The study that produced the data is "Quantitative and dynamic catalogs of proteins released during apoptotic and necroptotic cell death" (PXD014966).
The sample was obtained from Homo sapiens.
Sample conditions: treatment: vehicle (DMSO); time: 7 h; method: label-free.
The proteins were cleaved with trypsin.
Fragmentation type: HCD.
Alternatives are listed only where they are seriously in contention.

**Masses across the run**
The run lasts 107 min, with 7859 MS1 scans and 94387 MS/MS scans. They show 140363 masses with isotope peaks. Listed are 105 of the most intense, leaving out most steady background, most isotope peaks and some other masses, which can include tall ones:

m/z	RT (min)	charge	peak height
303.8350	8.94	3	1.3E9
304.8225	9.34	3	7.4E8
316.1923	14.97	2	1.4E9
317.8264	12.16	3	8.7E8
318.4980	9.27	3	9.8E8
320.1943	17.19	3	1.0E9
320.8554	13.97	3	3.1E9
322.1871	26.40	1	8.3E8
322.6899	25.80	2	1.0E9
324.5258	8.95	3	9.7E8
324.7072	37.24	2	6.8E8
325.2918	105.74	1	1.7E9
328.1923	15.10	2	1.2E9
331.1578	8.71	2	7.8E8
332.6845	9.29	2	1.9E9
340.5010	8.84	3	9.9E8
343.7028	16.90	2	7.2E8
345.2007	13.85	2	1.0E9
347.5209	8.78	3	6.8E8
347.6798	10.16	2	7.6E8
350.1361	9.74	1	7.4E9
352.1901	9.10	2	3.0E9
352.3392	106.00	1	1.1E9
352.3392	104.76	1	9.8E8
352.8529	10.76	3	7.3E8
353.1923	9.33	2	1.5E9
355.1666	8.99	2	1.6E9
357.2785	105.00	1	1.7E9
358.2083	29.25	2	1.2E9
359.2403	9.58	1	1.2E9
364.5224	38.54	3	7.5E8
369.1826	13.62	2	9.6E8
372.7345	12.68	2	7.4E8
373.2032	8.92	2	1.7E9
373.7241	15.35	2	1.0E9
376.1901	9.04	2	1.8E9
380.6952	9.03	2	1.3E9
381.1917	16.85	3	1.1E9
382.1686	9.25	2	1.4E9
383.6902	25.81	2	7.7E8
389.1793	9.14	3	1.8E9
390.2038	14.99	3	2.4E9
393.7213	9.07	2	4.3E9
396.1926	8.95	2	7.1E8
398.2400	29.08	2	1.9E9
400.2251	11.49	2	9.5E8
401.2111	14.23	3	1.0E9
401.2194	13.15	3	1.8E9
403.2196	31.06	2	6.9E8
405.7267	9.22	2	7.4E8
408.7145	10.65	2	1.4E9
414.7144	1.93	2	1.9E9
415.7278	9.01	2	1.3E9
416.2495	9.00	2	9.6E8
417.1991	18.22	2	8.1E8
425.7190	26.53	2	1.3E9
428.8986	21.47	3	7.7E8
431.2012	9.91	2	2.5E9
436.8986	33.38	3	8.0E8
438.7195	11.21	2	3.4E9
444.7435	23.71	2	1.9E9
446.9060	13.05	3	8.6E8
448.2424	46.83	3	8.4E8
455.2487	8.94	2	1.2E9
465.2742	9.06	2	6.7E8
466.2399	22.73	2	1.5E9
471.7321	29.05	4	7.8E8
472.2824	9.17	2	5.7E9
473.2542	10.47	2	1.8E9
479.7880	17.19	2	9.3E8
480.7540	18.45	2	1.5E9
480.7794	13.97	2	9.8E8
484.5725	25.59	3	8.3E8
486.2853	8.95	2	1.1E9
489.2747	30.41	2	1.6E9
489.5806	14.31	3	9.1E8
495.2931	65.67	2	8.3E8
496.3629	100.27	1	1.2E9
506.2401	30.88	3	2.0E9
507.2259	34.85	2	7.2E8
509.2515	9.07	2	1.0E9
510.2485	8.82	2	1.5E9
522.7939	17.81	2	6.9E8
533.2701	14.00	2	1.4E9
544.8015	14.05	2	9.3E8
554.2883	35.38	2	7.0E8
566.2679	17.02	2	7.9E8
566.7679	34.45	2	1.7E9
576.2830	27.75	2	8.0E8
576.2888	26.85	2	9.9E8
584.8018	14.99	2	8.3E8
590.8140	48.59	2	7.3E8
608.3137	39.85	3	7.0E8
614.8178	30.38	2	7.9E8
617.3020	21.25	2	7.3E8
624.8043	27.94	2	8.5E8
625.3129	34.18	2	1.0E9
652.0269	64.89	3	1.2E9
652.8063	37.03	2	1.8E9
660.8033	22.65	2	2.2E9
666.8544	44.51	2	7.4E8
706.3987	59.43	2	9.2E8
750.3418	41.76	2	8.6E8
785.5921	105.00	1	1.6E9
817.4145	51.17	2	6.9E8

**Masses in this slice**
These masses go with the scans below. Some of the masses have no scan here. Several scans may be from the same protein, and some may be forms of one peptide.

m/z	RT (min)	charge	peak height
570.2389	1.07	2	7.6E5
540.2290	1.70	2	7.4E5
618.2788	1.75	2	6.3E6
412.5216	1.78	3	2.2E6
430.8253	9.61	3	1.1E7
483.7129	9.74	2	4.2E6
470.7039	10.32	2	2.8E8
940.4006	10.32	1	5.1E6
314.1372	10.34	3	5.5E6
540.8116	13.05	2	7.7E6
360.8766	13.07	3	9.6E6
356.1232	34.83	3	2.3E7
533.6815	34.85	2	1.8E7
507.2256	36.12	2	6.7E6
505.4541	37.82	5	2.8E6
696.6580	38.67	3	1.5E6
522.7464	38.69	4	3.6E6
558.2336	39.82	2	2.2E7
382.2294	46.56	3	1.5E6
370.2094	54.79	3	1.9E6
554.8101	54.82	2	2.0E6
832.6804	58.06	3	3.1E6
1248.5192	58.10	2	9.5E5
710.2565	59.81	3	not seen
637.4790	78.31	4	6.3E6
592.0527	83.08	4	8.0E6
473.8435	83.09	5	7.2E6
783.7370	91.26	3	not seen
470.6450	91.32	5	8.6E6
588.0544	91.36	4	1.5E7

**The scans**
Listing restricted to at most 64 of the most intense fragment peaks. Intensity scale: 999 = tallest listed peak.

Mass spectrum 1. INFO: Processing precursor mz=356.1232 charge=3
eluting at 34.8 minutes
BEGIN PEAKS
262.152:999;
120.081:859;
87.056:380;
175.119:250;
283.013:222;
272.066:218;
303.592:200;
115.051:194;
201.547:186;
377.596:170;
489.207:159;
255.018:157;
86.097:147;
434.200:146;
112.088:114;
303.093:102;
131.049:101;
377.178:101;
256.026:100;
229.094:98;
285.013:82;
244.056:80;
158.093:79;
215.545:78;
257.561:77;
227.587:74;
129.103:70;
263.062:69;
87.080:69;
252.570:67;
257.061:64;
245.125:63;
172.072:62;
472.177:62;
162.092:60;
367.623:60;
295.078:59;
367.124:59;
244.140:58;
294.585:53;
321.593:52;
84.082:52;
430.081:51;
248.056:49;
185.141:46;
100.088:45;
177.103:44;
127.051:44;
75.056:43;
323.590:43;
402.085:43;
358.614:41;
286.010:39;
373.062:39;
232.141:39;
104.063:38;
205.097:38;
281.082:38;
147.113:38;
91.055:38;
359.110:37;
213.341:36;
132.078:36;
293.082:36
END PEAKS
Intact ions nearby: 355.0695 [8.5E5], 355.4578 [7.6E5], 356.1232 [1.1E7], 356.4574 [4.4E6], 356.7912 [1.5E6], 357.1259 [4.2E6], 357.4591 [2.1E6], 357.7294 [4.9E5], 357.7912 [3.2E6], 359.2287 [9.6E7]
Sequence: GGNFGFGDSR with an iron(III) ion in place of three protons (+52.911 Da) (unlocalised)
Posterior probability: 90%
Lower-ranked matches: n/a
Peak annotations: 175.119 = y1, 262.152 = y2, 215.545 = y3²⁺, 244.056 = y4²⁺, 115.051 = b2, 229.094 = b3, 158.093 = y1-NH3, 244.140 = y2-H2O, 245.125 = y2-NH3, 87.056 = a2, 172.072 = internal GN, 177.103 = internal FG-CO, 205.097 = internal FG, 112.088 = imm. R-NH3, 120.081 = imm. F

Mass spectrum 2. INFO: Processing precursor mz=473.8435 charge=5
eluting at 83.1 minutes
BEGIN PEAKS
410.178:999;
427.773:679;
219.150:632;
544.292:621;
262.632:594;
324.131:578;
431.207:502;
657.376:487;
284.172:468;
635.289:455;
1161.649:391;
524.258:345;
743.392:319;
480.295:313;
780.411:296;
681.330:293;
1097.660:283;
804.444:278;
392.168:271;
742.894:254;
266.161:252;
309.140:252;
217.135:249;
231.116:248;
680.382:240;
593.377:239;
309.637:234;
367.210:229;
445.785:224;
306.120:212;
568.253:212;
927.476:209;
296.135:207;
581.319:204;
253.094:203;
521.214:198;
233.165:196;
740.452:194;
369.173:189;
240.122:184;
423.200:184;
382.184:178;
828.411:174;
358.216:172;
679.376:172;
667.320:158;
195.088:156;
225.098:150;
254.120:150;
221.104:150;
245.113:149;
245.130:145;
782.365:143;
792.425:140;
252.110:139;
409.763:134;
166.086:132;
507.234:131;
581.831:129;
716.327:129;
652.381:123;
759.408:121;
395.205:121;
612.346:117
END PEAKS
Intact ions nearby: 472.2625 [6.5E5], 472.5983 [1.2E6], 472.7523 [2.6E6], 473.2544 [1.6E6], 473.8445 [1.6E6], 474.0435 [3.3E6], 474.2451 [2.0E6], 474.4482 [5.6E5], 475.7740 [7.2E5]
Sequence: TGHGGPQFVADHPFLFLIM(ox)HK
Posterior probability: 99%
Lower-ranked matches: n/a
Peak annotations: 284.172 = y2, 431.207 = y3, 544.292 = y4, 657.376 = y5, 804.444 = y6, 1161.649 = y9, 742.894 = y12²⁺, 792.425 = y13²⁺, 296.135 = b3, 410.178 = b5, 507.234 = b6, 254.120 = b6²⁺, 635.289 = b7, 782.365 = b8, 266.161 = y2-H2O, 367.210 = y3-CH4SO, 480.295 = y4-CH4SO, 593.377 = y5-CH4SO, 392.168 = b5-H2O, 245.113 = b6-H2O²⁺, 309.140 = b7-H2O²⁺, 309.637 = b7-NH3²⁺, 716.327 = b14-NH3²⁺, 382.184 = a5, 252.110 = internal GHG, 324.131 = internal ADH, 358.216 = internal PFL, 423.200 = internal VADH, 743.392 = y12²⁺+i

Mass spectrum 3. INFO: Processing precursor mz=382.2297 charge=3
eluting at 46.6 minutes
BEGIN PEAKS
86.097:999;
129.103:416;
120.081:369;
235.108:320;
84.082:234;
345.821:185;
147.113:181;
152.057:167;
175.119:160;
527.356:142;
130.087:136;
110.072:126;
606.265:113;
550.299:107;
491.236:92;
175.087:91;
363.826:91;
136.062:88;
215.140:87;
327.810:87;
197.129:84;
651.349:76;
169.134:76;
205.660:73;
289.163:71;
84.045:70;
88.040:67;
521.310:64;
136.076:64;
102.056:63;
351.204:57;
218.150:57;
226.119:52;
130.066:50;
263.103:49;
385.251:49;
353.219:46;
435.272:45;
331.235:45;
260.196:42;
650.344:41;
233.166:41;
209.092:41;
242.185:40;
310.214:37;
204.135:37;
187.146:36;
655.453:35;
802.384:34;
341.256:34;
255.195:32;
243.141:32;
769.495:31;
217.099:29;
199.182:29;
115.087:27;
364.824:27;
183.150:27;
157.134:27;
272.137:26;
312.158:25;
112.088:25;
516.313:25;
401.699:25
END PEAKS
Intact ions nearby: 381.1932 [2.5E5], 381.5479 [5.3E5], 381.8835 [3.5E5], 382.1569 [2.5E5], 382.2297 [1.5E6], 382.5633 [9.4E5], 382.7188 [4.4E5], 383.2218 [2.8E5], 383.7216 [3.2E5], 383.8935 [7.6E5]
Sequence: DFINKPVLAK
Posterior probability: 99%
Lower-ranked matches: n/a
Peak annotations: 147.113 = y1, 218.150 = y2, 331.235 = y3, 527.356 = y5, 655.453 = y6, 769.495 = y7, 385.251 = y7²⁺, 263.103 = b2, 129.103 = y1-H2O, 130.087 = y1-NH3, 88.040 = a1, 235.108 = a2, 169.134 = internal PV-CO, 197.129 = internal PV, 310.214 = internal PVL, 84.082 = imm. K-NH3, 86.097 = imm. L/I, 120.081 = imm. F

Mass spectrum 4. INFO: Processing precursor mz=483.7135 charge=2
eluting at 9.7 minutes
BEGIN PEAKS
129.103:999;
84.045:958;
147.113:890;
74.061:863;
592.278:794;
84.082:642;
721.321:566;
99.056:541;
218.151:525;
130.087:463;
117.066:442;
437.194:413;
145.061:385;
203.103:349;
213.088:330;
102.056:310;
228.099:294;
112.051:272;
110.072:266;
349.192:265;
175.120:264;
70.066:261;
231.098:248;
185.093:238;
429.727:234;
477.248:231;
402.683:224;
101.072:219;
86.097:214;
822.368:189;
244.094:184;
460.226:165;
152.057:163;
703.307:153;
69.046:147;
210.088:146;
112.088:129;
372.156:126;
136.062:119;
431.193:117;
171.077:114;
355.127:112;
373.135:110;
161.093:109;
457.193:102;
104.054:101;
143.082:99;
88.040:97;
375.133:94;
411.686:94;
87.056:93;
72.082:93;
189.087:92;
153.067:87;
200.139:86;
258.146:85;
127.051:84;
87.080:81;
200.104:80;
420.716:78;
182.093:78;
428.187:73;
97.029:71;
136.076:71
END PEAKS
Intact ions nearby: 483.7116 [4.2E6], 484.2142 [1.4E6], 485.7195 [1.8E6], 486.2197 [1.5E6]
Sequence: GSTEDQMAK
Posterior probability: 99%
Lower-ranked matches: n/a
Peak annotations: 147.113 = y1, 218.151 = y2, 349.192 = y3, 477.248 = y4, 592.278 = y5, 721.321 = y6, 822.368 = y7, 411.686 = y7²⁺, 145.061 = b2, 129.103 = y1-H2O, 130.087 = y1-NH3, 200.139 = y2-H2O, 460.226 = y4-NH3, 703.307 = y6-H2O, 402.683 = y7-H2O²⁺, 127.051 = b2-H2O, 228.099 = b3-H2O, 117.066 = a2, 355.127 = internal EDQ-H2O, 373.135 = internal EDQ, 375.133 = internal DQM, 74.061 = imm. T, 84.045 = imm. E-H2O, 84.082 = imm. K-NH3, 88.040 = imm. D, 101.072 = imm. Q, 102.056 = imm. E, 104.054 = imm. M

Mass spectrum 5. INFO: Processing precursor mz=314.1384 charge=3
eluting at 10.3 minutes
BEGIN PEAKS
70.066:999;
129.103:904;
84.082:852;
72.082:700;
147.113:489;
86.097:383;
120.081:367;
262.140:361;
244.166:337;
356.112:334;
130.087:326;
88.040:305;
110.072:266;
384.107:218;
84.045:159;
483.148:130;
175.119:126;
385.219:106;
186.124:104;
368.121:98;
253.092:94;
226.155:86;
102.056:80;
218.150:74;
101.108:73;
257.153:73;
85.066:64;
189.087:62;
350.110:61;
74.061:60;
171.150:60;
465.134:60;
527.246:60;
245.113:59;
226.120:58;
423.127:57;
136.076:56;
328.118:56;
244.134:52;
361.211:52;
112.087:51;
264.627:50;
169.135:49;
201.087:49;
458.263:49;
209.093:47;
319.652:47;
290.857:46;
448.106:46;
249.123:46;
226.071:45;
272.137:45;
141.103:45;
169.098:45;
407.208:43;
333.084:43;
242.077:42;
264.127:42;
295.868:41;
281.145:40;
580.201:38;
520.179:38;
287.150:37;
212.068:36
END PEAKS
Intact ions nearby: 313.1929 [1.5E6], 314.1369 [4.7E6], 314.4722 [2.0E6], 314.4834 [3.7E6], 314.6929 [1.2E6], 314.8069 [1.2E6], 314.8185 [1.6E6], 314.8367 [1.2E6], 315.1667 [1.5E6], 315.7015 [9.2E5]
Sequence: DDHDPVDK
Posterior probability: 98%
Lower-ranked matches: n/a
Peak annotations: 147.113 = y1, 74.061 = y1²⁺, 262.140 = y2, 361.211 = y3, 458.263 = y4, 287.150 = y5²⁺, 368.121 = b3, 483.148 = b4, 242.077 = b4²⁺, 580.201 = b5, 129.103 = y1-H2O, 130.087 = y1-NH3, 245.113 = y2-NH3, 350.110 = b3-H2O, 465.134 = b4-H2O, 88.040 = a1, 253.092 = internal DH, 70.066 = imm. P, 72.082 = imm. V, 84.082 = imm. K-NH3, 101.108 = imm. K, 110.072 = imm. H

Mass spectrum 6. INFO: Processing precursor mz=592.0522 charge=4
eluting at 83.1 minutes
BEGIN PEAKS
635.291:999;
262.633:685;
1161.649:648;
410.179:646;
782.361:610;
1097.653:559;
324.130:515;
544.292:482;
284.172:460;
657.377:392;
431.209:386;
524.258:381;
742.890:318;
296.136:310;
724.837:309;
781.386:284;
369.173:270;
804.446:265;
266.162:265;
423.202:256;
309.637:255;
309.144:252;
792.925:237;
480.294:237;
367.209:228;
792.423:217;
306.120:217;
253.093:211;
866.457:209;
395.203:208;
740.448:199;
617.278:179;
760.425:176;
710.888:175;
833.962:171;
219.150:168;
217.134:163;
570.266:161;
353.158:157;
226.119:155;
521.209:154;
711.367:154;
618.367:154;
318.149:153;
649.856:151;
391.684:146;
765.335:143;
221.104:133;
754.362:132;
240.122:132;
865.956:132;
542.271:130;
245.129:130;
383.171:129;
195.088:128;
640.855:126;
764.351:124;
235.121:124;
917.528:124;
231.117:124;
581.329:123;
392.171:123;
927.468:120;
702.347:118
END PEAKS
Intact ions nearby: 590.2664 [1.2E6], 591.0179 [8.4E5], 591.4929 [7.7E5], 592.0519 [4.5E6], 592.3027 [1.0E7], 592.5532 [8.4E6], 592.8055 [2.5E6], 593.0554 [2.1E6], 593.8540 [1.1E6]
Same neutral mass as scan 2, in a different charge state and at about the same time. The peaks in common include that scan's y2, y3, y4, y5, y6, y9, y12²⁺ and y13²⁺.
Sequence: TGHGGPQFVADHPFLFLIM(ox)HK
Posterior probability: 99%
Lower-ranked matches: n/a
Peak annotations: 284.172 = y2, 431.209 = y3, 544.292 = y4, 657.377 = y5, 804.446 = y6, 917.528 = y7, 1161.649 = y9, 581.329 = y9²⁺, 649.856 = y10²⁺, 742.890 = y12²⁺, 792.423 = y13²⁺, 865.956 = y14²⁺, 296.136 = b3, 353.158 = b4, 410.179 = b5, 635.291 = b7, 318.149 = b7²⁺, 782.361 = b8, 391.684 = b8²⁺, 724.837 = b14²⁺, 781.386 = b15²⁺, 266.162 = y2-H2O, 367.209 = y3-CH4SO, 480.294 = y4-CH4SO, 740.448 = y6-CH4SO, 1097.653 = y9-CH4SO, 710.888 = y12-CH4SO²⁺, 760.425 = y13-CH4SO²⁺, 833.962 = y14-CH4SO²⁺, 392.171 = b5-H2O, 617.278 = b7-H2O, 309.144 = b7-H2O²⁺, 309.637 = b7-NH3²⁺, 764.351 = b8-H2O, 765.335 = b8-NH3, 383.171 = b8-NH3²⁺, 754.362 = a8, 195.088 = internal GH, 217.134 = internal PF-CO, 226.119 = internal PQ, 235.121 = internal HP, 245.129 = internal PF, 253.093 = internal DH, 324.130 = internal ADH, 423.202 = internal VADH, 618.367 = internal PFLFL, 792.925 = y13²⁺+i, 866.457 = y14²⁺+i

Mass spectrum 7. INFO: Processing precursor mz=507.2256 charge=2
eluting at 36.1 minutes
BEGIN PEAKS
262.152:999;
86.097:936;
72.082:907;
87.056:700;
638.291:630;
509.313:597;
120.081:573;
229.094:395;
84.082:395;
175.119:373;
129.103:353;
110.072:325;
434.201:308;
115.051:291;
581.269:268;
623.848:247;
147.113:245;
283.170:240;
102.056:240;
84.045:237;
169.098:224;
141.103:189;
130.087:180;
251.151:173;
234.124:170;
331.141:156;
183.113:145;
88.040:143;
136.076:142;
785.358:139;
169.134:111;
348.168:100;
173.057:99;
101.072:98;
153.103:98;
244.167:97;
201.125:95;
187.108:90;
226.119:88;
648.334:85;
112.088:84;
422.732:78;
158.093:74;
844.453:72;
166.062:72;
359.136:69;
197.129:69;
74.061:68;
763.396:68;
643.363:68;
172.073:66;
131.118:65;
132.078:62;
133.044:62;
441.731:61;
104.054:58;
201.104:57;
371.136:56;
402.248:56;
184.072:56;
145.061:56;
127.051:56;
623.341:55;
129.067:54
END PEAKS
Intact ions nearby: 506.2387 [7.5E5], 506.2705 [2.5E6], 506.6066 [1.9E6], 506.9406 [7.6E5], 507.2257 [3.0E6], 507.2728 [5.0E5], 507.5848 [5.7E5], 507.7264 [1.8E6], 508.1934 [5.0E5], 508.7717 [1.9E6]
Relative to scan 1, this peptide measures about 52.91 Da lighter. The peaks in common include that scan's b2, b3, y1 and y2.
Sequence: GGNFGFGDSR
Posterior probability: 99%
Lower-ranked matches: n/a
Peak annotations: 175.119 = y1, 262.152 = y2, 434.201 = y4, 581.269 = y5, 638.291 = y6, 785.358 = y7, 115.051 = b2, 229.094 = b3, 158.093 = y1-NH3, 359.136 = b4-NH3, 87.056 = a2, 88.040 = imm. D, 112.088 = imm. R-NH3, 120.081 = imm. F

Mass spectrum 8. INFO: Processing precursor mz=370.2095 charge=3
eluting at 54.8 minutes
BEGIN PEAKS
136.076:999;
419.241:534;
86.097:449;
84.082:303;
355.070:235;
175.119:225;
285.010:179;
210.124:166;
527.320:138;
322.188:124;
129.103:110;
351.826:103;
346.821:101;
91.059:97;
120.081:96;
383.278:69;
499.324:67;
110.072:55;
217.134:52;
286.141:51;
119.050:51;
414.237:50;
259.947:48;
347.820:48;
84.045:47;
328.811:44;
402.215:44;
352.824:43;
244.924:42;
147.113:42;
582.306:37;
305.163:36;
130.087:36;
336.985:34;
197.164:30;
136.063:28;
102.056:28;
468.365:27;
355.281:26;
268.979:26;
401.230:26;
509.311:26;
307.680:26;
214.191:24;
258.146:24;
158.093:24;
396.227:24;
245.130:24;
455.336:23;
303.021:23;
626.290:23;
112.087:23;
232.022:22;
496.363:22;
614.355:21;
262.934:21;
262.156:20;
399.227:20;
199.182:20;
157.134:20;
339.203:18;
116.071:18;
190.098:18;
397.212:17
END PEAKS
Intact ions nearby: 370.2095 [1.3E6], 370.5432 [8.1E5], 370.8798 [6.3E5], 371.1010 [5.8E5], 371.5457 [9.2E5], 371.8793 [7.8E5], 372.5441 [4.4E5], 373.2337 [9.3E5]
Sequence: KLN(deam)GLYPFR
Posterior probability: 95%
Lower-ranked matches: n/a
Peak annotations: 175.119 = y1, 322.188 = y2, 419.241 = y3, 210.124 = y3²⁺, 582.306 = y4, 414.237 = b4, 527.320 = b5, 158.093 = y1-NH3, 305.163 = y2-NH3, 401.230 = y3-H2O, 402.215 = y3-NH3, 339.203 = b3-H2O, 396.227 = b4-H2O, 397.212 = b4-NH3, 509.311 = b5-H2O, 214.191 = a2, 499.324 = a5, 217.134 = internal PF-CO, 245.130 = internal PF, 286.141 = internal LN(deam)G, 399.227 = internal LN(deam)GL, 84.082 = imm. K-NH3, 86.097 = imm. L/I, 112.087 = imm. R-NH3, 120.081 = imm. F, 136.076 = imm. Y

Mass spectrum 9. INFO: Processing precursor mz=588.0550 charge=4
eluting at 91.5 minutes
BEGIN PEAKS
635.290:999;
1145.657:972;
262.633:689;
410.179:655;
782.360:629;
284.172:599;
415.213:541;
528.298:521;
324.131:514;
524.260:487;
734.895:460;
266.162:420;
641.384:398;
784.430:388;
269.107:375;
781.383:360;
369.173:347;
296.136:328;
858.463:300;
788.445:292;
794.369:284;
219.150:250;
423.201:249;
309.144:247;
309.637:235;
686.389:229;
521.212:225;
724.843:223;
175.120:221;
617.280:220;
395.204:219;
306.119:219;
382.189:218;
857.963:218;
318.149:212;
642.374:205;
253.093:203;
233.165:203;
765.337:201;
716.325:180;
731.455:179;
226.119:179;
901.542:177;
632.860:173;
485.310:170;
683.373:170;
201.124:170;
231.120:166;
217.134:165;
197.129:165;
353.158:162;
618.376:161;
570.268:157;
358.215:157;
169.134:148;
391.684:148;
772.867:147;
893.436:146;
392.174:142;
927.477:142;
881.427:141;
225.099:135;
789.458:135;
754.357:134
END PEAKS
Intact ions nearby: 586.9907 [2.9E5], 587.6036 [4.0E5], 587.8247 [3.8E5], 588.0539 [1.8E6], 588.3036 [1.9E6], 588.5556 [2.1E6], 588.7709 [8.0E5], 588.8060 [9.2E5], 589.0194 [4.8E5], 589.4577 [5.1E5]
Relative to scan 6, this peptide measures about 15.99 Da lighter. Recurring here: scan 6's b5, b7, b7²⁺, b8, b8²⁺, b14²⁺, b15²⁺ and y2. Shifted by that mass: scan 6's y3 to 415.213, y4 to 528.298, y5 to 641.384, y6 to 788.445, y7 to 901.542.
Sequence: TGHGGPQFVADHPFLFLIMHK
Posterior probability: 99%
Lower-ranked matches: n/a
Peak annotations: 284.172 = y2, 415.213 = y3, 528.298 = y4, 641.384 = y5, 788.445 = y6, 901.542 = y7, 1145.657 = y9, 734.895 = y12²⁺, 784.430 = y13²⁺, 857.963 = y14²⁺, 296.136 = b3, 353.158 = b4, 410.179 = b5, 635.290 = b7, 318.149 = b7²⁺, 782.360 = b8, 391.684 = b8²⁺, 881.427 = b9, 724.843 = b14²⁺, 781.383 = b15²⁺, 266.162 = y2-H2O, 617.280 = b7-H2O, 309.144 = b7-H2O²⁺, 309.637 = b7-NH3²⁺, 765.337 = b8-NH3, 716.325 = b14-NH3²⁺, 772.867 = b15-NH3²⁺, 225.099 = internal DH-CO, 226.119 = internal PQ, 253.093 = internal DH, 269.107 = internal MH, 324.131 = internal ADH, 358.215 = internal PFL, 382.189 = internal HPF, 423.201 = internal VADH, 731.455 = internal PFLFLI, 858.463 = y14²⁺+i

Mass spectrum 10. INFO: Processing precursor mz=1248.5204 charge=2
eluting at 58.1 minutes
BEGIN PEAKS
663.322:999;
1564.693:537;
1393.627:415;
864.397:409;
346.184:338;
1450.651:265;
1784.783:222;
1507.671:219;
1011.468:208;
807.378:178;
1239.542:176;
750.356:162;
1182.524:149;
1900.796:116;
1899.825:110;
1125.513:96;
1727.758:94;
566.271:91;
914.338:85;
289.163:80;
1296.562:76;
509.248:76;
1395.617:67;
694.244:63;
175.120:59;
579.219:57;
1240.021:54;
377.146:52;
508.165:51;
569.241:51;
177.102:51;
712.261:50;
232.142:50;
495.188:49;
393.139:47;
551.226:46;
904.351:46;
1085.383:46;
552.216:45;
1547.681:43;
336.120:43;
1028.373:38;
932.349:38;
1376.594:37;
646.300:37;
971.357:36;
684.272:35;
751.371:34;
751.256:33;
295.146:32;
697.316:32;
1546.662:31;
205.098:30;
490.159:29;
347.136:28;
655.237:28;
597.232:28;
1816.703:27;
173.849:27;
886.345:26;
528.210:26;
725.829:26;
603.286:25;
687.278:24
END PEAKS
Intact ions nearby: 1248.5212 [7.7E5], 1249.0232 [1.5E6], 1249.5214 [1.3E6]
Sequence: GFGDGYN(deam)GYGGGPGGGNFGGSPGYGGGR
Posterior probability: 99%
Lower-ranked matches: n/a
Peak annotations: 175.120 = y1, 232.142 = y2, 289.163 = y3, 346.184 = y4, 509.248 = y5, 566.271 = y6, 663.322 = y7, 750.356 = y8, 807.378 = y9, 864.397 = y10, 1011.468 = y11, 1125.513 = y12, 1182.524 = y13, 1239.542 = y14, 1393.627 = y16, 697.316 = y16²⁺, 1450.651 = y17, 725.829 = y17²⁺, 1507.671 = y18, 1564.693 = y19, 1727.758 = y20, 1784.783 = y21, 205.098 = b2, 377.146 = b4, 597.232 = b6, 712.261 = b7, 932.349 = b9, 646.300 = y7-NH3, 1376.594 = y16-NH3, 1547.681 = y19-NH3, 579.219 = b6-H2O, 694.244 = b7-H2O, 914.338 = b9-H2O, 971.357 = b10-H2O, 1028.373 = b11-H2O, 1816.703 = b21-NH3, 177.102 = a2, 569.241 = a6, 904.351 = a9, 336.120 = internal DGY, 393.139 = internal GDGY

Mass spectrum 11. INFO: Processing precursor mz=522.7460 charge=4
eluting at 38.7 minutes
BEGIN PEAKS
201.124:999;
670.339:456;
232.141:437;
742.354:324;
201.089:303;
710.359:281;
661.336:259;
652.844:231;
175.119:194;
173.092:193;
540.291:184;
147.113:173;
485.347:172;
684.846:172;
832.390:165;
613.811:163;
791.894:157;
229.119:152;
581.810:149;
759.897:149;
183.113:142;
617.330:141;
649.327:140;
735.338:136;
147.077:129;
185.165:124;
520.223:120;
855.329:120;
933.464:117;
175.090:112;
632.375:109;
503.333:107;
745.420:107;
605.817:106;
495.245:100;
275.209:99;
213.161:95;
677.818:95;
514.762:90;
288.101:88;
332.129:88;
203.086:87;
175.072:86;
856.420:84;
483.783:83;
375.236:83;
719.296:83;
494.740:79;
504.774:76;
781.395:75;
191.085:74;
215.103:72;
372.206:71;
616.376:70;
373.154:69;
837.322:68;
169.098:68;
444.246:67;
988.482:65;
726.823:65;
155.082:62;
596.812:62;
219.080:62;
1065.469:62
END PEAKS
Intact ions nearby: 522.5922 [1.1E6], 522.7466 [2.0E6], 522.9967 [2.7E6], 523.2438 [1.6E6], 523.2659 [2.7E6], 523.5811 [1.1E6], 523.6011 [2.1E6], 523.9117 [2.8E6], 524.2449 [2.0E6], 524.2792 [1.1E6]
Sequence: SSMAEVDAAM(ox)AARPHSIDGR
Posterior probability: 99%
Lower-ranked matches: n/a
Peak annotations: 175.119 = y1, 232.141 = y2, 781.395 = y7, 504.774 = y9²⁺, 540.291 = y10²⁺, 613.811 = y11²⁺, 649.327 = y12²⁺, 684.846 = y13²⁺, 742.354 = y14²⁺, 495.245 = y14³⁺, 791.894 = y15²⁺, 856.420 = y16²⁺, 175.072 = b2, 581.810 = y11-CH4SO²⁺, 617.330 = y12-CH4SO²⁺, 652.844 = y13-CH4SO²⁺, 710.359 = y14-CH4SO²⁺, 759.897 = y15-CH4SO²⁺, 288.101 = b3-H2O, 147.077 = a2, 332.129 = internal MAE

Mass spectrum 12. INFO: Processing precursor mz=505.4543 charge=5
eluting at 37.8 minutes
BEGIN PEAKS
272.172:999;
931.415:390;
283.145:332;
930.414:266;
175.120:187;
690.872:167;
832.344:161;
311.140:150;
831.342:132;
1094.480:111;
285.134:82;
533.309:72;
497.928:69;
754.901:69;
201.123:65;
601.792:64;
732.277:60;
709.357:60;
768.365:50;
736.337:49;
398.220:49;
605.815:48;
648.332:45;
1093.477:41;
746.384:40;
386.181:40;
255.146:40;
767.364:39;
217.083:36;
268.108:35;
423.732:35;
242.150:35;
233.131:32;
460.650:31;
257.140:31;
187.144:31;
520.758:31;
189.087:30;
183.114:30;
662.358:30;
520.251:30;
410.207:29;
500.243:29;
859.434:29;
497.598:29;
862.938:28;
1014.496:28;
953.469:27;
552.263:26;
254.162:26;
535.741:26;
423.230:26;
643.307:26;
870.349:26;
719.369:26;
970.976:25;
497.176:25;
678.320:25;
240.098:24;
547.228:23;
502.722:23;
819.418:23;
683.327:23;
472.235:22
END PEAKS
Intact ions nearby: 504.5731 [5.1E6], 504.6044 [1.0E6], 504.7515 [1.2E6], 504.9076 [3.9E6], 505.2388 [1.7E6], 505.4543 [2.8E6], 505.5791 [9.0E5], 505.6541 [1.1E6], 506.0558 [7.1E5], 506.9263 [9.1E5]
Sequence: LFHPSSESEQGLTRPHADTGSIR picked at isotope +1
Posterior probability: 99%
Lower-ranked matches: n/a
Peak annotations: 175.120 = y1, 533.309 = y5, 648.332 = y6, 719.369 = y7, 953.469 = y9, 605.815 = y11²⁺, 662.358 = y12²⁺, 690.872 = y13²⁺, 754.901 = y14²⁺, 819.418 = y15²⁺, 862.938 = y16²⁺, 970.976 = y18²⁺, 1014.496 = y19²⁺, 398.220 = b3, 746.384 = y14-NH3²⁺

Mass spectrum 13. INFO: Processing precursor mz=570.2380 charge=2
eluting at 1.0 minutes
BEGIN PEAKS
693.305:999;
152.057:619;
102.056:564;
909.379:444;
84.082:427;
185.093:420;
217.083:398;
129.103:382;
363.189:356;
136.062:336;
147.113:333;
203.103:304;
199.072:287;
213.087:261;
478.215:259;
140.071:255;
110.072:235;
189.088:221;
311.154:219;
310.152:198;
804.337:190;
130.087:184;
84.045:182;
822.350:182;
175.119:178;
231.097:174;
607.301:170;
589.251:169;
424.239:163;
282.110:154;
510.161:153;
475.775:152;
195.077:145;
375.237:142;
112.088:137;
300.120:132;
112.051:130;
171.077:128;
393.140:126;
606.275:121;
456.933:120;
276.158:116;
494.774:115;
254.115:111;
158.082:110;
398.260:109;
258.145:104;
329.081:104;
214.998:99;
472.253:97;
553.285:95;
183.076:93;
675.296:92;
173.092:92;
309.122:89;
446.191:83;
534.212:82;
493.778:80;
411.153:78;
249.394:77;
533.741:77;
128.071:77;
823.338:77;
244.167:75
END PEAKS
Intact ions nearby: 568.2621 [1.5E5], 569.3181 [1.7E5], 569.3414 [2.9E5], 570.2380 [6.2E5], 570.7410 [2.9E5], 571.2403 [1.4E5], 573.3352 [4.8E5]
Sequence: ETSESQDSEK
Posterior probability: 99%
Lower-ranked matches: n/a
Peak annotations: 147.113 = y1, 276.158 = y2, 363.189 = y3, 478.215 = y4, 606.275 = y5, 693.305 = y6, 822.350 = y7, 909.379 = y8, 231.097 = b2, 129.103 = y1-H2O, 130.087 = y1-NH3, 258.145 = y2-H2O, 589.251 = y5-NH3, 675.296 = y6-H2O, 804.337 = y7-H2O, 446.191 = y8-H2O²⁺, 213.087 = b2-H2O, 300.120 = b3-H2O, 102.056 = a1, 203.103 = a2, 84.045 = imm. E-H2O, 84.082 = imm. K-NH3

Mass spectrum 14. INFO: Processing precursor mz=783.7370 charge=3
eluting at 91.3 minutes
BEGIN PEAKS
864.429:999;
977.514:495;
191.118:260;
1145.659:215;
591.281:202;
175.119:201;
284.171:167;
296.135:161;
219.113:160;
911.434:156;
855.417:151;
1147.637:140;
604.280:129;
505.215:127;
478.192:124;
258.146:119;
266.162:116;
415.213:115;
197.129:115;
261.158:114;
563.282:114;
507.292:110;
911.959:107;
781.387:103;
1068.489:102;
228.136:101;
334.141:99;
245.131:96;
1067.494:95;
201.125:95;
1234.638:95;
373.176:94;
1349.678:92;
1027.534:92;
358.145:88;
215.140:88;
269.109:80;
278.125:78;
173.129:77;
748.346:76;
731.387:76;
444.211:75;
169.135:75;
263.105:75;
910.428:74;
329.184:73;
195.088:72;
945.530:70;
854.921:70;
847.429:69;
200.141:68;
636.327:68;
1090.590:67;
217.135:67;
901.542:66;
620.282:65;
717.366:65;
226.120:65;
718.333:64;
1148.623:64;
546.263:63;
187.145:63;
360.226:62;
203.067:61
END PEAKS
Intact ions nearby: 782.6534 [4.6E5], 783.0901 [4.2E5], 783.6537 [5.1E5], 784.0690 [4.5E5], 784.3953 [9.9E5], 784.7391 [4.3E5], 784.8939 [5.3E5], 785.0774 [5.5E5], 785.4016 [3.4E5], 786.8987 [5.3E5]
The same neutral mass as scan 9, in a different charge state and at about the same time. Shared peaks include that scan's b3, b15²⁺, y2, y3, y7 and y9.
Sequence: TGHGGPQFVADHPFLFLIMHK
Posterior probability: 90%
Lower-ranked matches: n/a
Peak annotations: 284.171 = y2, 415.213 = y3, 901.542 = y7, 1145.659 = y9, 1027.534 = y18²⁺, 296.135 = b3, 1067.494 = b11, 781.387 = b15²⁺, 854.921 = b16²⁺, 266.162 = y2-H2O, 278.125 = b3-H2O, 1068.489 = b11+i
Likely also present: AFDSGIIPMEFVNK/2 at m/z 784.40, with 219.113 = b2, 261.158 = y2, 334.141 = b3, 360.226 = y3, 478.192 = b5, 507.292 = y4, 591.281 = b6, 864.429 = y7, 977.514 = y8, 1349.678 = y12

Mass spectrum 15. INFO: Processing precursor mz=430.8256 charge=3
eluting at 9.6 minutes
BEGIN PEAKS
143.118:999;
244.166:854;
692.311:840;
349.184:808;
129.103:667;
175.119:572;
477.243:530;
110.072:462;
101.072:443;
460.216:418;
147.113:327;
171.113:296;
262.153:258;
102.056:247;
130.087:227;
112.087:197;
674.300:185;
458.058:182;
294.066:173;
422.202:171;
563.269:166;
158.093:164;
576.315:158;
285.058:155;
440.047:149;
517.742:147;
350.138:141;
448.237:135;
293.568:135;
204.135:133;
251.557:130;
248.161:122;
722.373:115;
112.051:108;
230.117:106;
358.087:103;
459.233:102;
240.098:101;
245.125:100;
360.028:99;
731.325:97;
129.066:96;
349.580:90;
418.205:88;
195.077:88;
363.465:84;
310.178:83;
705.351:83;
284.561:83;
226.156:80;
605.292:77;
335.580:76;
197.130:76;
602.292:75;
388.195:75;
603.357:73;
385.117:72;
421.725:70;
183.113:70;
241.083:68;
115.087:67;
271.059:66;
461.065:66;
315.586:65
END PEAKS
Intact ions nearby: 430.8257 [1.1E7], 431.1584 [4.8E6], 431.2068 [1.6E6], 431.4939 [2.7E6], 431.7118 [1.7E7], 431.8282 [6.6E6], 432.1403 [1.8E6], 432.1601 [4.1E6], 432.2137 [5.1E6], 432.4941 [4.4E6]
Sequence: QEM(ox)QEVQSSR with an iron(III) ion in place of three protons (+52.911 Da) (unlocalised)
Posterior probability: 90%
Lower-ranked matches: n/a
Peak annotations: 175.119 = y1, 262.153 = y2, 349.184 = y3, 477.243 = y4, 576.315 = y5, 705.351 = y6, 458.058 = b3, 158.093 = y1-NH3, 245.125 = y2-NH3, 459.233 = y4-H2O, 460.216 = y4-NH3, 230.117 = y4-H2O²⁺, 440.047 = b3-H2O, 101.072 = a1, 102.056 = imm. E, 112.087 = imm. R-NH3

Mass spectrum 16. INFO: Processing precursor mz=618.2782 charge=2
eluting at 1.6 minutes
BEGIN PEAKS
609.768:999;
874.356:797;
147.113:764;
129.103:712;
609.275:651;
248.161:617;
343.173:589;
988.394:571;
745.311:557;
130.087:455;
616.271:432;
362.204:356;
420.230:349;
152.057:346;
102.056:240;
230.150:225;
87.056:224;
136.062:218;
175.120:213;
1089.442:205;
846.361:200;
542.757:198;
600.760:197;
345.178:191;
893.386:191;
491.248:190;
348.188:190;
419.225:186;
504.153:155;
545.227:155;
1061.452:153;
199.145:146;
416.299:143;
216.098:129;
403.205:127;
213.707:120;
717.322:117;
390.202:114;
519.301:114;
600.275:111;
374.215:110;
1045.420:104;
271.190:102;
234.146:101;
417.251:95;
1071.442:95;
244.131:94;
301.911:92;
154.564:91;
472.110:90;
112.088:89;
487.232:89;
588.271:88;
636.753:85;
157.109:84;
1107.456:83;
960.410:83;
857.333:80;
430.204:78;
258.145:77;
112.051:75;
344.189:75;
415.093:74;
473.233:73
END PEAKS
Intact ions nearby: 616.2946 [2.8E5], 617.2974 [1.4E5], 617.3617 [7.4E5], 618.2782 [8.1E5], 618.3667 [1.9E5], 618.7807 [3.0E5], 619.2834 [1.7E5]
Sequence: RADSGEEENTK
Posterior probability: 99%
Lower-ranked matches: n/a
Peak annotations: 147.113 = y1, 248.161 = y2, 362.204 = y3, 491.248 = y4, 893.386 = y8, 343.173 = b3, 430.204 = b4, 487.232 = b5, 616.271 = b6, 745.311 = b7, 874.356 = b8, 988.394 = b9, 1089.442 = b10, 545.227 = b10²⁺, 129.103 = y1-H2O, 130.087 = y1-NH3, 230.150 = y2-H2O, 344.189 = y3-H2O, 345.178 = y3-NH3, 473.233 = y4-H2O, 857.333 = b8-NH3, 1071.442 = b10-H2O, 588.271 = a6, 717.322 = a7, 846.361 = a8, 960.410 = a9, 1061.452 = a10, 609.275 = precursor-H2O²⁺, 609.768 = precursor-NH3²⁺, 216.098 = internal NT, 87.056 = imm. N, 102.056 = imm. E, 112.088 = imm. R-NH3

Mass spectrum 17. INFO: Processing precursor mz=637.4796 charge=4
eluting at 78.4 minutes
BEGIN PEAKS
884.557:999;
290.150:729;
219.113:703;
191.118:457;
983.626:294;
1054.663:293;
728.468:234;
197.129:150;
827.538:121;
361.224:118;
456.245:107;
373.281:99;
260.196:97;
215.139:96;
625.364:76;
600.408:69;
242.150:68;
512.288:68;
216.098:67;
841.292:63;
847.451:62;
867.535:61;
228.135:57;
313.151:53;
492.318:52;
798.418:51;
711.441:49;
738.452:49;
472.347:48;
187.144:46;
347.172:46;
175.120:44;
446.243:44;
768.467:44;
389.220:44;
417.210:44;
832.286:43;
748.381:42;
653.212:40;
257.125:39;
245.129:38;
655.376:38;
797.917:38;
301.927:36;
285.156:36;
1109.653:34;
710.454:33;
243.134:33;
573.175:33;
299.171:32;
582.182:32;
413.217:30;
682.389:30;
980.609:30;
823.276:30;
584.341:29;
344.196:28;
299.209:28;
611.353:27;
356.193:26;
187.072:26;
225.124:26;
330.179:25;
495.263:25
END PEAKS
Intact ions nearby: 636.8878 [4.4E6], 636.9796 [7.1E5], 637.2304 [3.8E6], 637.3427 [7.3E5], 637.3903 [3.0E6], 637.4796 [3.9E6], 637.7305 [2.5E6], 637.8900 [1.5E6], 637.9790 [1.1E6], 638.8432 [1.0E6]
Sequence: none found
Part of the spectrum fits: AFAVGVQQVLLK/2 at m/z 636.89, with 219.113 = b2, 260.196 = y2, 290.150 = b3, 373.281 = y3, 389.220 = b4, 446.243 = b5, 472.347 = y4, 600.408 = y5, 728.468 = y6, 827.538 = y7, 884.557 = y8, 983.626 = y9, 1054.663 = y10

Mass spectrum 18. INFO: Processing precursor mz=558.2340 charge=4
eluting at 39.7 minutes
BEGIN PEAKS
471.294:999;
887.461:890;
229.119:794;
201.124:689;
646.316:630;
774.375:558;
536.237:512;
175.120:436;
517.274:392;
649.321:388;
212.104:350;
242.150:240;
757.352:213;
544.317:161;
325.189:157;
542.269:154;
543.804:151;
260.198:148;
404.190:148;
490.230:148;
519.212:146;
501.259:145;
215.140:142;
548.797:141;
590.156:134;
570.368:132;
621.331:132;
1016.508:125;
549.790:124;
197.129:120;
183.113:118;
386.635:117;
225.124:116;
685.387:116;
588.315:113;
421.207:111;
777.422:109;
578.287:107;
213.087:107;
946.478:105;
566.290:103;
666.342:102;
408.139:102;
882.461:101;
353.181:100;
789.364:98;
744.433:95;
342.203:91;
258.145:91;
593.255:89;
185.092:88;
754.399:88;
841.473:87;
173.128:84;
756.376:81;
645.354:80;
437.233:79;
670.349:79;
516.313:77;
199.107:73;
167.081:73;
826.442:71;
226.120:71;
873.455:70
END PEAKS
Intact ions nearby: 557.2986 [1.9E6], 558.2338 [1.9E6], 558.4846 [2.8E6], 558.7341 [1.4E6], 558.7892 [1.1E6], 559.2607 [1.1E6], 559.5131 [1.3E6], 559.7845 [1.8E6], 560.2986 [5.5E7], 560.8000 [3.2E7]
Sequence: not identified

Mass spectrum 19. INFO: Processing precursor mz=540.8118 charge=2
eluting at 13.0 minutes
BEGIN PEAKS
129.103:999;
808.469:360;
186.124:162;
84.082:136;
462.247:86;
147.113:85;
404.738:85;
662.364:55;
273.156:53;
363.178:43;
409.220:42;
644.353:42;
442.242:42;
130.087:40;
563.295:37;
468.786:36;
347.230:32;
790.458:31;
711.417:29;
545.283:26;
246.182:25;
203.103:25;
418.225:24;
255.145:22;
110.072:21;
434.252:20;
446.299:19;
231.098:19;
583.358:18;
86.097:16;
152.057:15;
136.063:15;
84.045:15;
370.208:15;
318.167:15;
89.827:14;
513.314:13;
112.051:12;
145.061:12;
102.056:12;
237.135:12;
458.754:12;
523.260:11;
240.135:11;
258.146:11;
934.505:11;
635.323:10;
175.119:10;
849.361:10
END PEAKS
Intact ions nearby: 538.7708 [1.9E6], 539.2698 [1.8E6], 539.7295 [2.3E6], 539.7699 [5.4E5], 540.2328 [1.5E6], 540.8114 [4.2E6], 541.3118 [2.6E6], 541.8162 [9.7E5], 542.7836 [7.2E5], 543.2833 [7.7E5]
Sequence: SGKPGAHVTVK
Posterior probability: 99%
Lower-ranked matches: n/a
Peak annotations: 147.113 = y1, 246.182 = y2, 347.230 = y3, 446.299 = y4, 583.358 = y5, 711.417 = y7, 808.469 = y8, 404.738 = y8²⁺, 468.786 = y9²⁺, 145.061 = b2, 273.156 = b3, 370.208 = b4, 635.323 = b7, 318.167 = b7²⁺, 418.225 = b9²⁺, 934.505 = b10, 129.103 = y1-H2O, 130.087 = y1-NH3, 790.458 = y8-H2O, 255.145 = b3-H2O, 409.220 = b5-H2O, 458.754 = b10-H2O²⁺, 363.178 = internal PGAH, 462.247 = internal PGAHV, 563.295 = internal PGAHVT, 84.082 = imm. K-NH3, 110.072 = imm. H

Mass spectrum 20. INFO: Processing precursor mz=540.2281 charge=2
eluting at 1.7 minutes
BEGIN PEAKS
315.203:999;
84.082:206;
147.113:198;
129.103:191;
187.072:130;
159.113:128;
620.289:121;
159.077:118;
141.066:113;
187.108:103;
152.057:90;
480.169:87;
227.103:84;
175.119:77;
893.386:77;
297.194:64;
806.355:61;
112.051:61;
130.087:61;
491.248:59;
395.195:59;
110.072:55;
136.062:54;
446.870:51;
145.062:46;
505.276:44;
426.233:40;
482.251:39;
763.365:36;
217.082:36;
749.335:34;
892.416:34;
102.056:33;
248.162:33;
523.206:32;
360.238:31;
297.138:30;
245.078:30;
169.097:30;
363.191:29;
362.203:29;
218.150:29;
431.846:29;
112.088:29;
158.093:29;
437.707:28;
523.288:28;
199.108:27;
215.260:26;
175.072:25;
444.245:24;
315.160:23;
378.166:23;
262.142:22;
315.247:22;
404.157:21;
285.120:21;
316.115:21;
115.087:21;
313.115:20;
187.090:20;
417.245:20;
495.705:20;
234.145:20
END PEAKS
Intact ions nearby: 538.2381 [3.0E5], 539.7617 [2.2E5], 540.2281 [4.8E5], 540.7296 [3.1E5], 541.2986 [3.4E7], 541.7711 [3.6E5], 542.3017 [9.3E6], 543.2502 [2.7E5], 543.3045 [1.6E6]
Against scan 16, this peptide measures about 156.10 Da lighter. Shared peaks include scan 16's y1, y2, y3, y4 and y8. Shifted by that mass: that scan's b3 to 187.072 (b2 here).
Sequence: ADSGEEENTK
Posterior probability: 99%
Lower-ranked matches: n/a
Peak annotations: 147.113 = y1, 248.162 = y2, 362.203 = y3, 491.248 = y4, 620.289 = y5, 749.335 = y6, 806.355 = y7, 893.386 = y8, 187.072 = b2, 129.103 = y1-H2O, 130.087 = y1-NH3, 495.705 = y9-H2O²⁺, 313.115 = b4-H2O, 159.077 = a2, 316.115 = internal GEE, 84.082 = imm. K-NH3, 102.056 = imm. E

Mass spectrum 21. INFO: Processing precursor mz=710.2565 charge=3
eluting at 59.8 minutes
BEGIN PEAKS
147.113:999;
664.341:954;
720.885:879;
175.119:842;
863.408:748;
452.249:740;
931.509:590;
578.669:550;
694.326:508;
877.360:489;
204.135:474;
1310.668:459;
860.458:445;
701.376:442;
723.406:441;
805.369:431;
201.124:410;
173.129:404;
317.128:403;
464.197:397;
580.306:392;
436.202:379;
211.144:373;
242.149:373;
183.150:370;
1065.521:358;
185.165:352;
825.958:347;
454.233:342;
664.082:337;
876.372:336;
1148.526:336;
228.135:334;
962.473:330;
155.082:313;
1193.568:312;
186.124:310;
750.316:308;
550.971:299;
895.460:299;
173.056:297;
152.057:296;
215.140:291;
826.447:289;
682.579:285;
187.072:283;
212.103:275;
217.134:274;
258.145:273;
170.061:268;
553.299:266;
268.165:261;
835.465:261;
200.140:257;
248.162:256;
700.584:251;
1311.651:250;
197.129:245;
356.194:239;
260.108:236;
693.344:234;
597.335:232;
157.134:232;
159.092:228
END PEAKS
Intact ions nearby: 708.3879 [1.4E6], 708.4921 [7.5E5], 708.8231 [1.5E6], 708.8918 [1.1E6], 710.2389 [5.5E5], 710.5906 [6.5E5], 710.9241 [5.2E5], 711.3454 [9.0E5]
Sequence: unknown

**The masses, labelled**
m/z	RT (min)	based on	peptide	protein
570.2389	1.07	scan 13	ETSESQDSEK	MRPS31
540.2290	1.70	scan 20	ADSGEEENTK	PBDC1
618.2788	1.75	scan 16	RADSGEEENTK	PBDC1
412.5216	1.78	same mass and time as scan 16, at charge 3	RADSGEEENTK	PBDC1
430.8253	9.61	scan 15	QEM(ox)QEVQSSR with an iron(III) ion in place of three protons (+52.911 Da); the site is not settled	HNRNPA2B1
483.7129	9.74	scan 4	GSTEDQMAK	SERPINB2
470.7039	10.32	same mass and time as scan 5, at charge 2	DDHDPVDK	HNRNPA2B1
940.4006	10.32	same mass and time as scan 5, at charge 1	DDHDPVDK	HNRNPA2B1
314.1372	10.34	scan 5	DDHDPVDK	HNRNPA2B1
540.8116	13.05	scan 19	SGKPGAHVTVK	HNRNPA2B1
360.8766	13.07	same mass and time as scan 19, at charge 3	SGKPGAHVTVK	HNRNPA2B1
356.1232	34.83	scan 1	GGNFGFGDSR, carrying an iron(III) ion in place of three protons (+52.911 Da) at an undetermined site	HNRNPA2B1
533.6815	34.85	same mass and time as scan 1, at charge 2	GGNFGFGDSR, carrying an iron(III) ion in place of three protons (+52.911 Da) at an undetermined site	HNRNPA2B1
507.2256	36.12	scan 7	GGNFGFGDSR	HNRNPA2B1
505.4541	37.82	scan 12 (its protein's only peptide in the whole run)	LFHPSSESEQGLTRPHADTGSIR picked at isotope +1	PLD1 (rests on one peptide)
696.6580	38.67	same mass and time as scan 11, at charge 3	SSMAEVDAAM(ox)AARPHSIDGR	HNRNPA2B1
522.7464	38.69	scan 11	SSMAEVDAAM(ox)AARPHSIDGR	HNRNPA2B1
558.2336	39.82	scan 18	unassigned	-
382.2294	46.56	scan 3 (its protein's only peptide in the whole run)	DFINKPVLAK	PLD1 (rests on one peptide)
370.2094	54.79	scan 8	KLN(deam)GLYPFR	SERPINB2
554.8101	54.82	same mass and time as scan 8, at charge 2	KLN(deam)GLYPFR	SERPINB2
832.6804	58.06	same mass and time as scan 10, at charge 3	GFGDGYN(deam)GYGGGPGGGNFGGSPGYGGGR	HNRNPA2B1
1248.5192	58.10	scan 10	GFGDGYN(deam)GYGGGPGGGNFGGSPGYGGGR	HNRNPA2B1
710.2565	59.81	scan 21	unassigned	-
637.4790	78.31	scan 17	unassigned	-
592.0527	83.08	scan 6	TGHGGPQFVADHPFLFLIM(ox)HK	SERPINB2
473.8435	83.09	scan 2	TGHGGPQFVADHPFLFLIM(ox)HK	SERPINB2
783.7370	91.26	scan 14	TGHGGPQFVADHPFLFLIMHK	SERPINB2
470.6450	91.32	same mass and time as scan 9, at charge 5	TGHGGPQFVADHPFLFLIMHK	SERPINB2
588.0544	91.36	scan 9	TGHGGPQFVADHPFLFLIMHK	SERPINB2

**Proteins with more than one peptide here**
- Scans 1, 5, 7, 10, 11, 15 and 19: 6 peptides of Heterogeneous nuclear ribonucleoproteins A2/B1 (HNRNPA2B1, P22626). These scans cover residues 70-89, 102-112, 161-168, 191-200, 204-213 and 239-266 of its 353 residues.
- Scans 2, 4, 6, 8, 9 and 14: 3 peptides of Plasminogen activator inhibitor 2 (SERPINB2, P05120). These scans cover residues 48-56, 215-223 and 381-401 of its 415 residues.
- Scans 3 and 12: 2 peptides of Phospholipase D1 (PLD1, Q13393). These scans cover residues 606-628 and 1018-1027 of its 1074 residues.
- Scans 16 and 20: 2 peptides of Protein PBDC1 (PBDC1, Q9BVG4). These scans cover residues 178-188 of its 233 residues.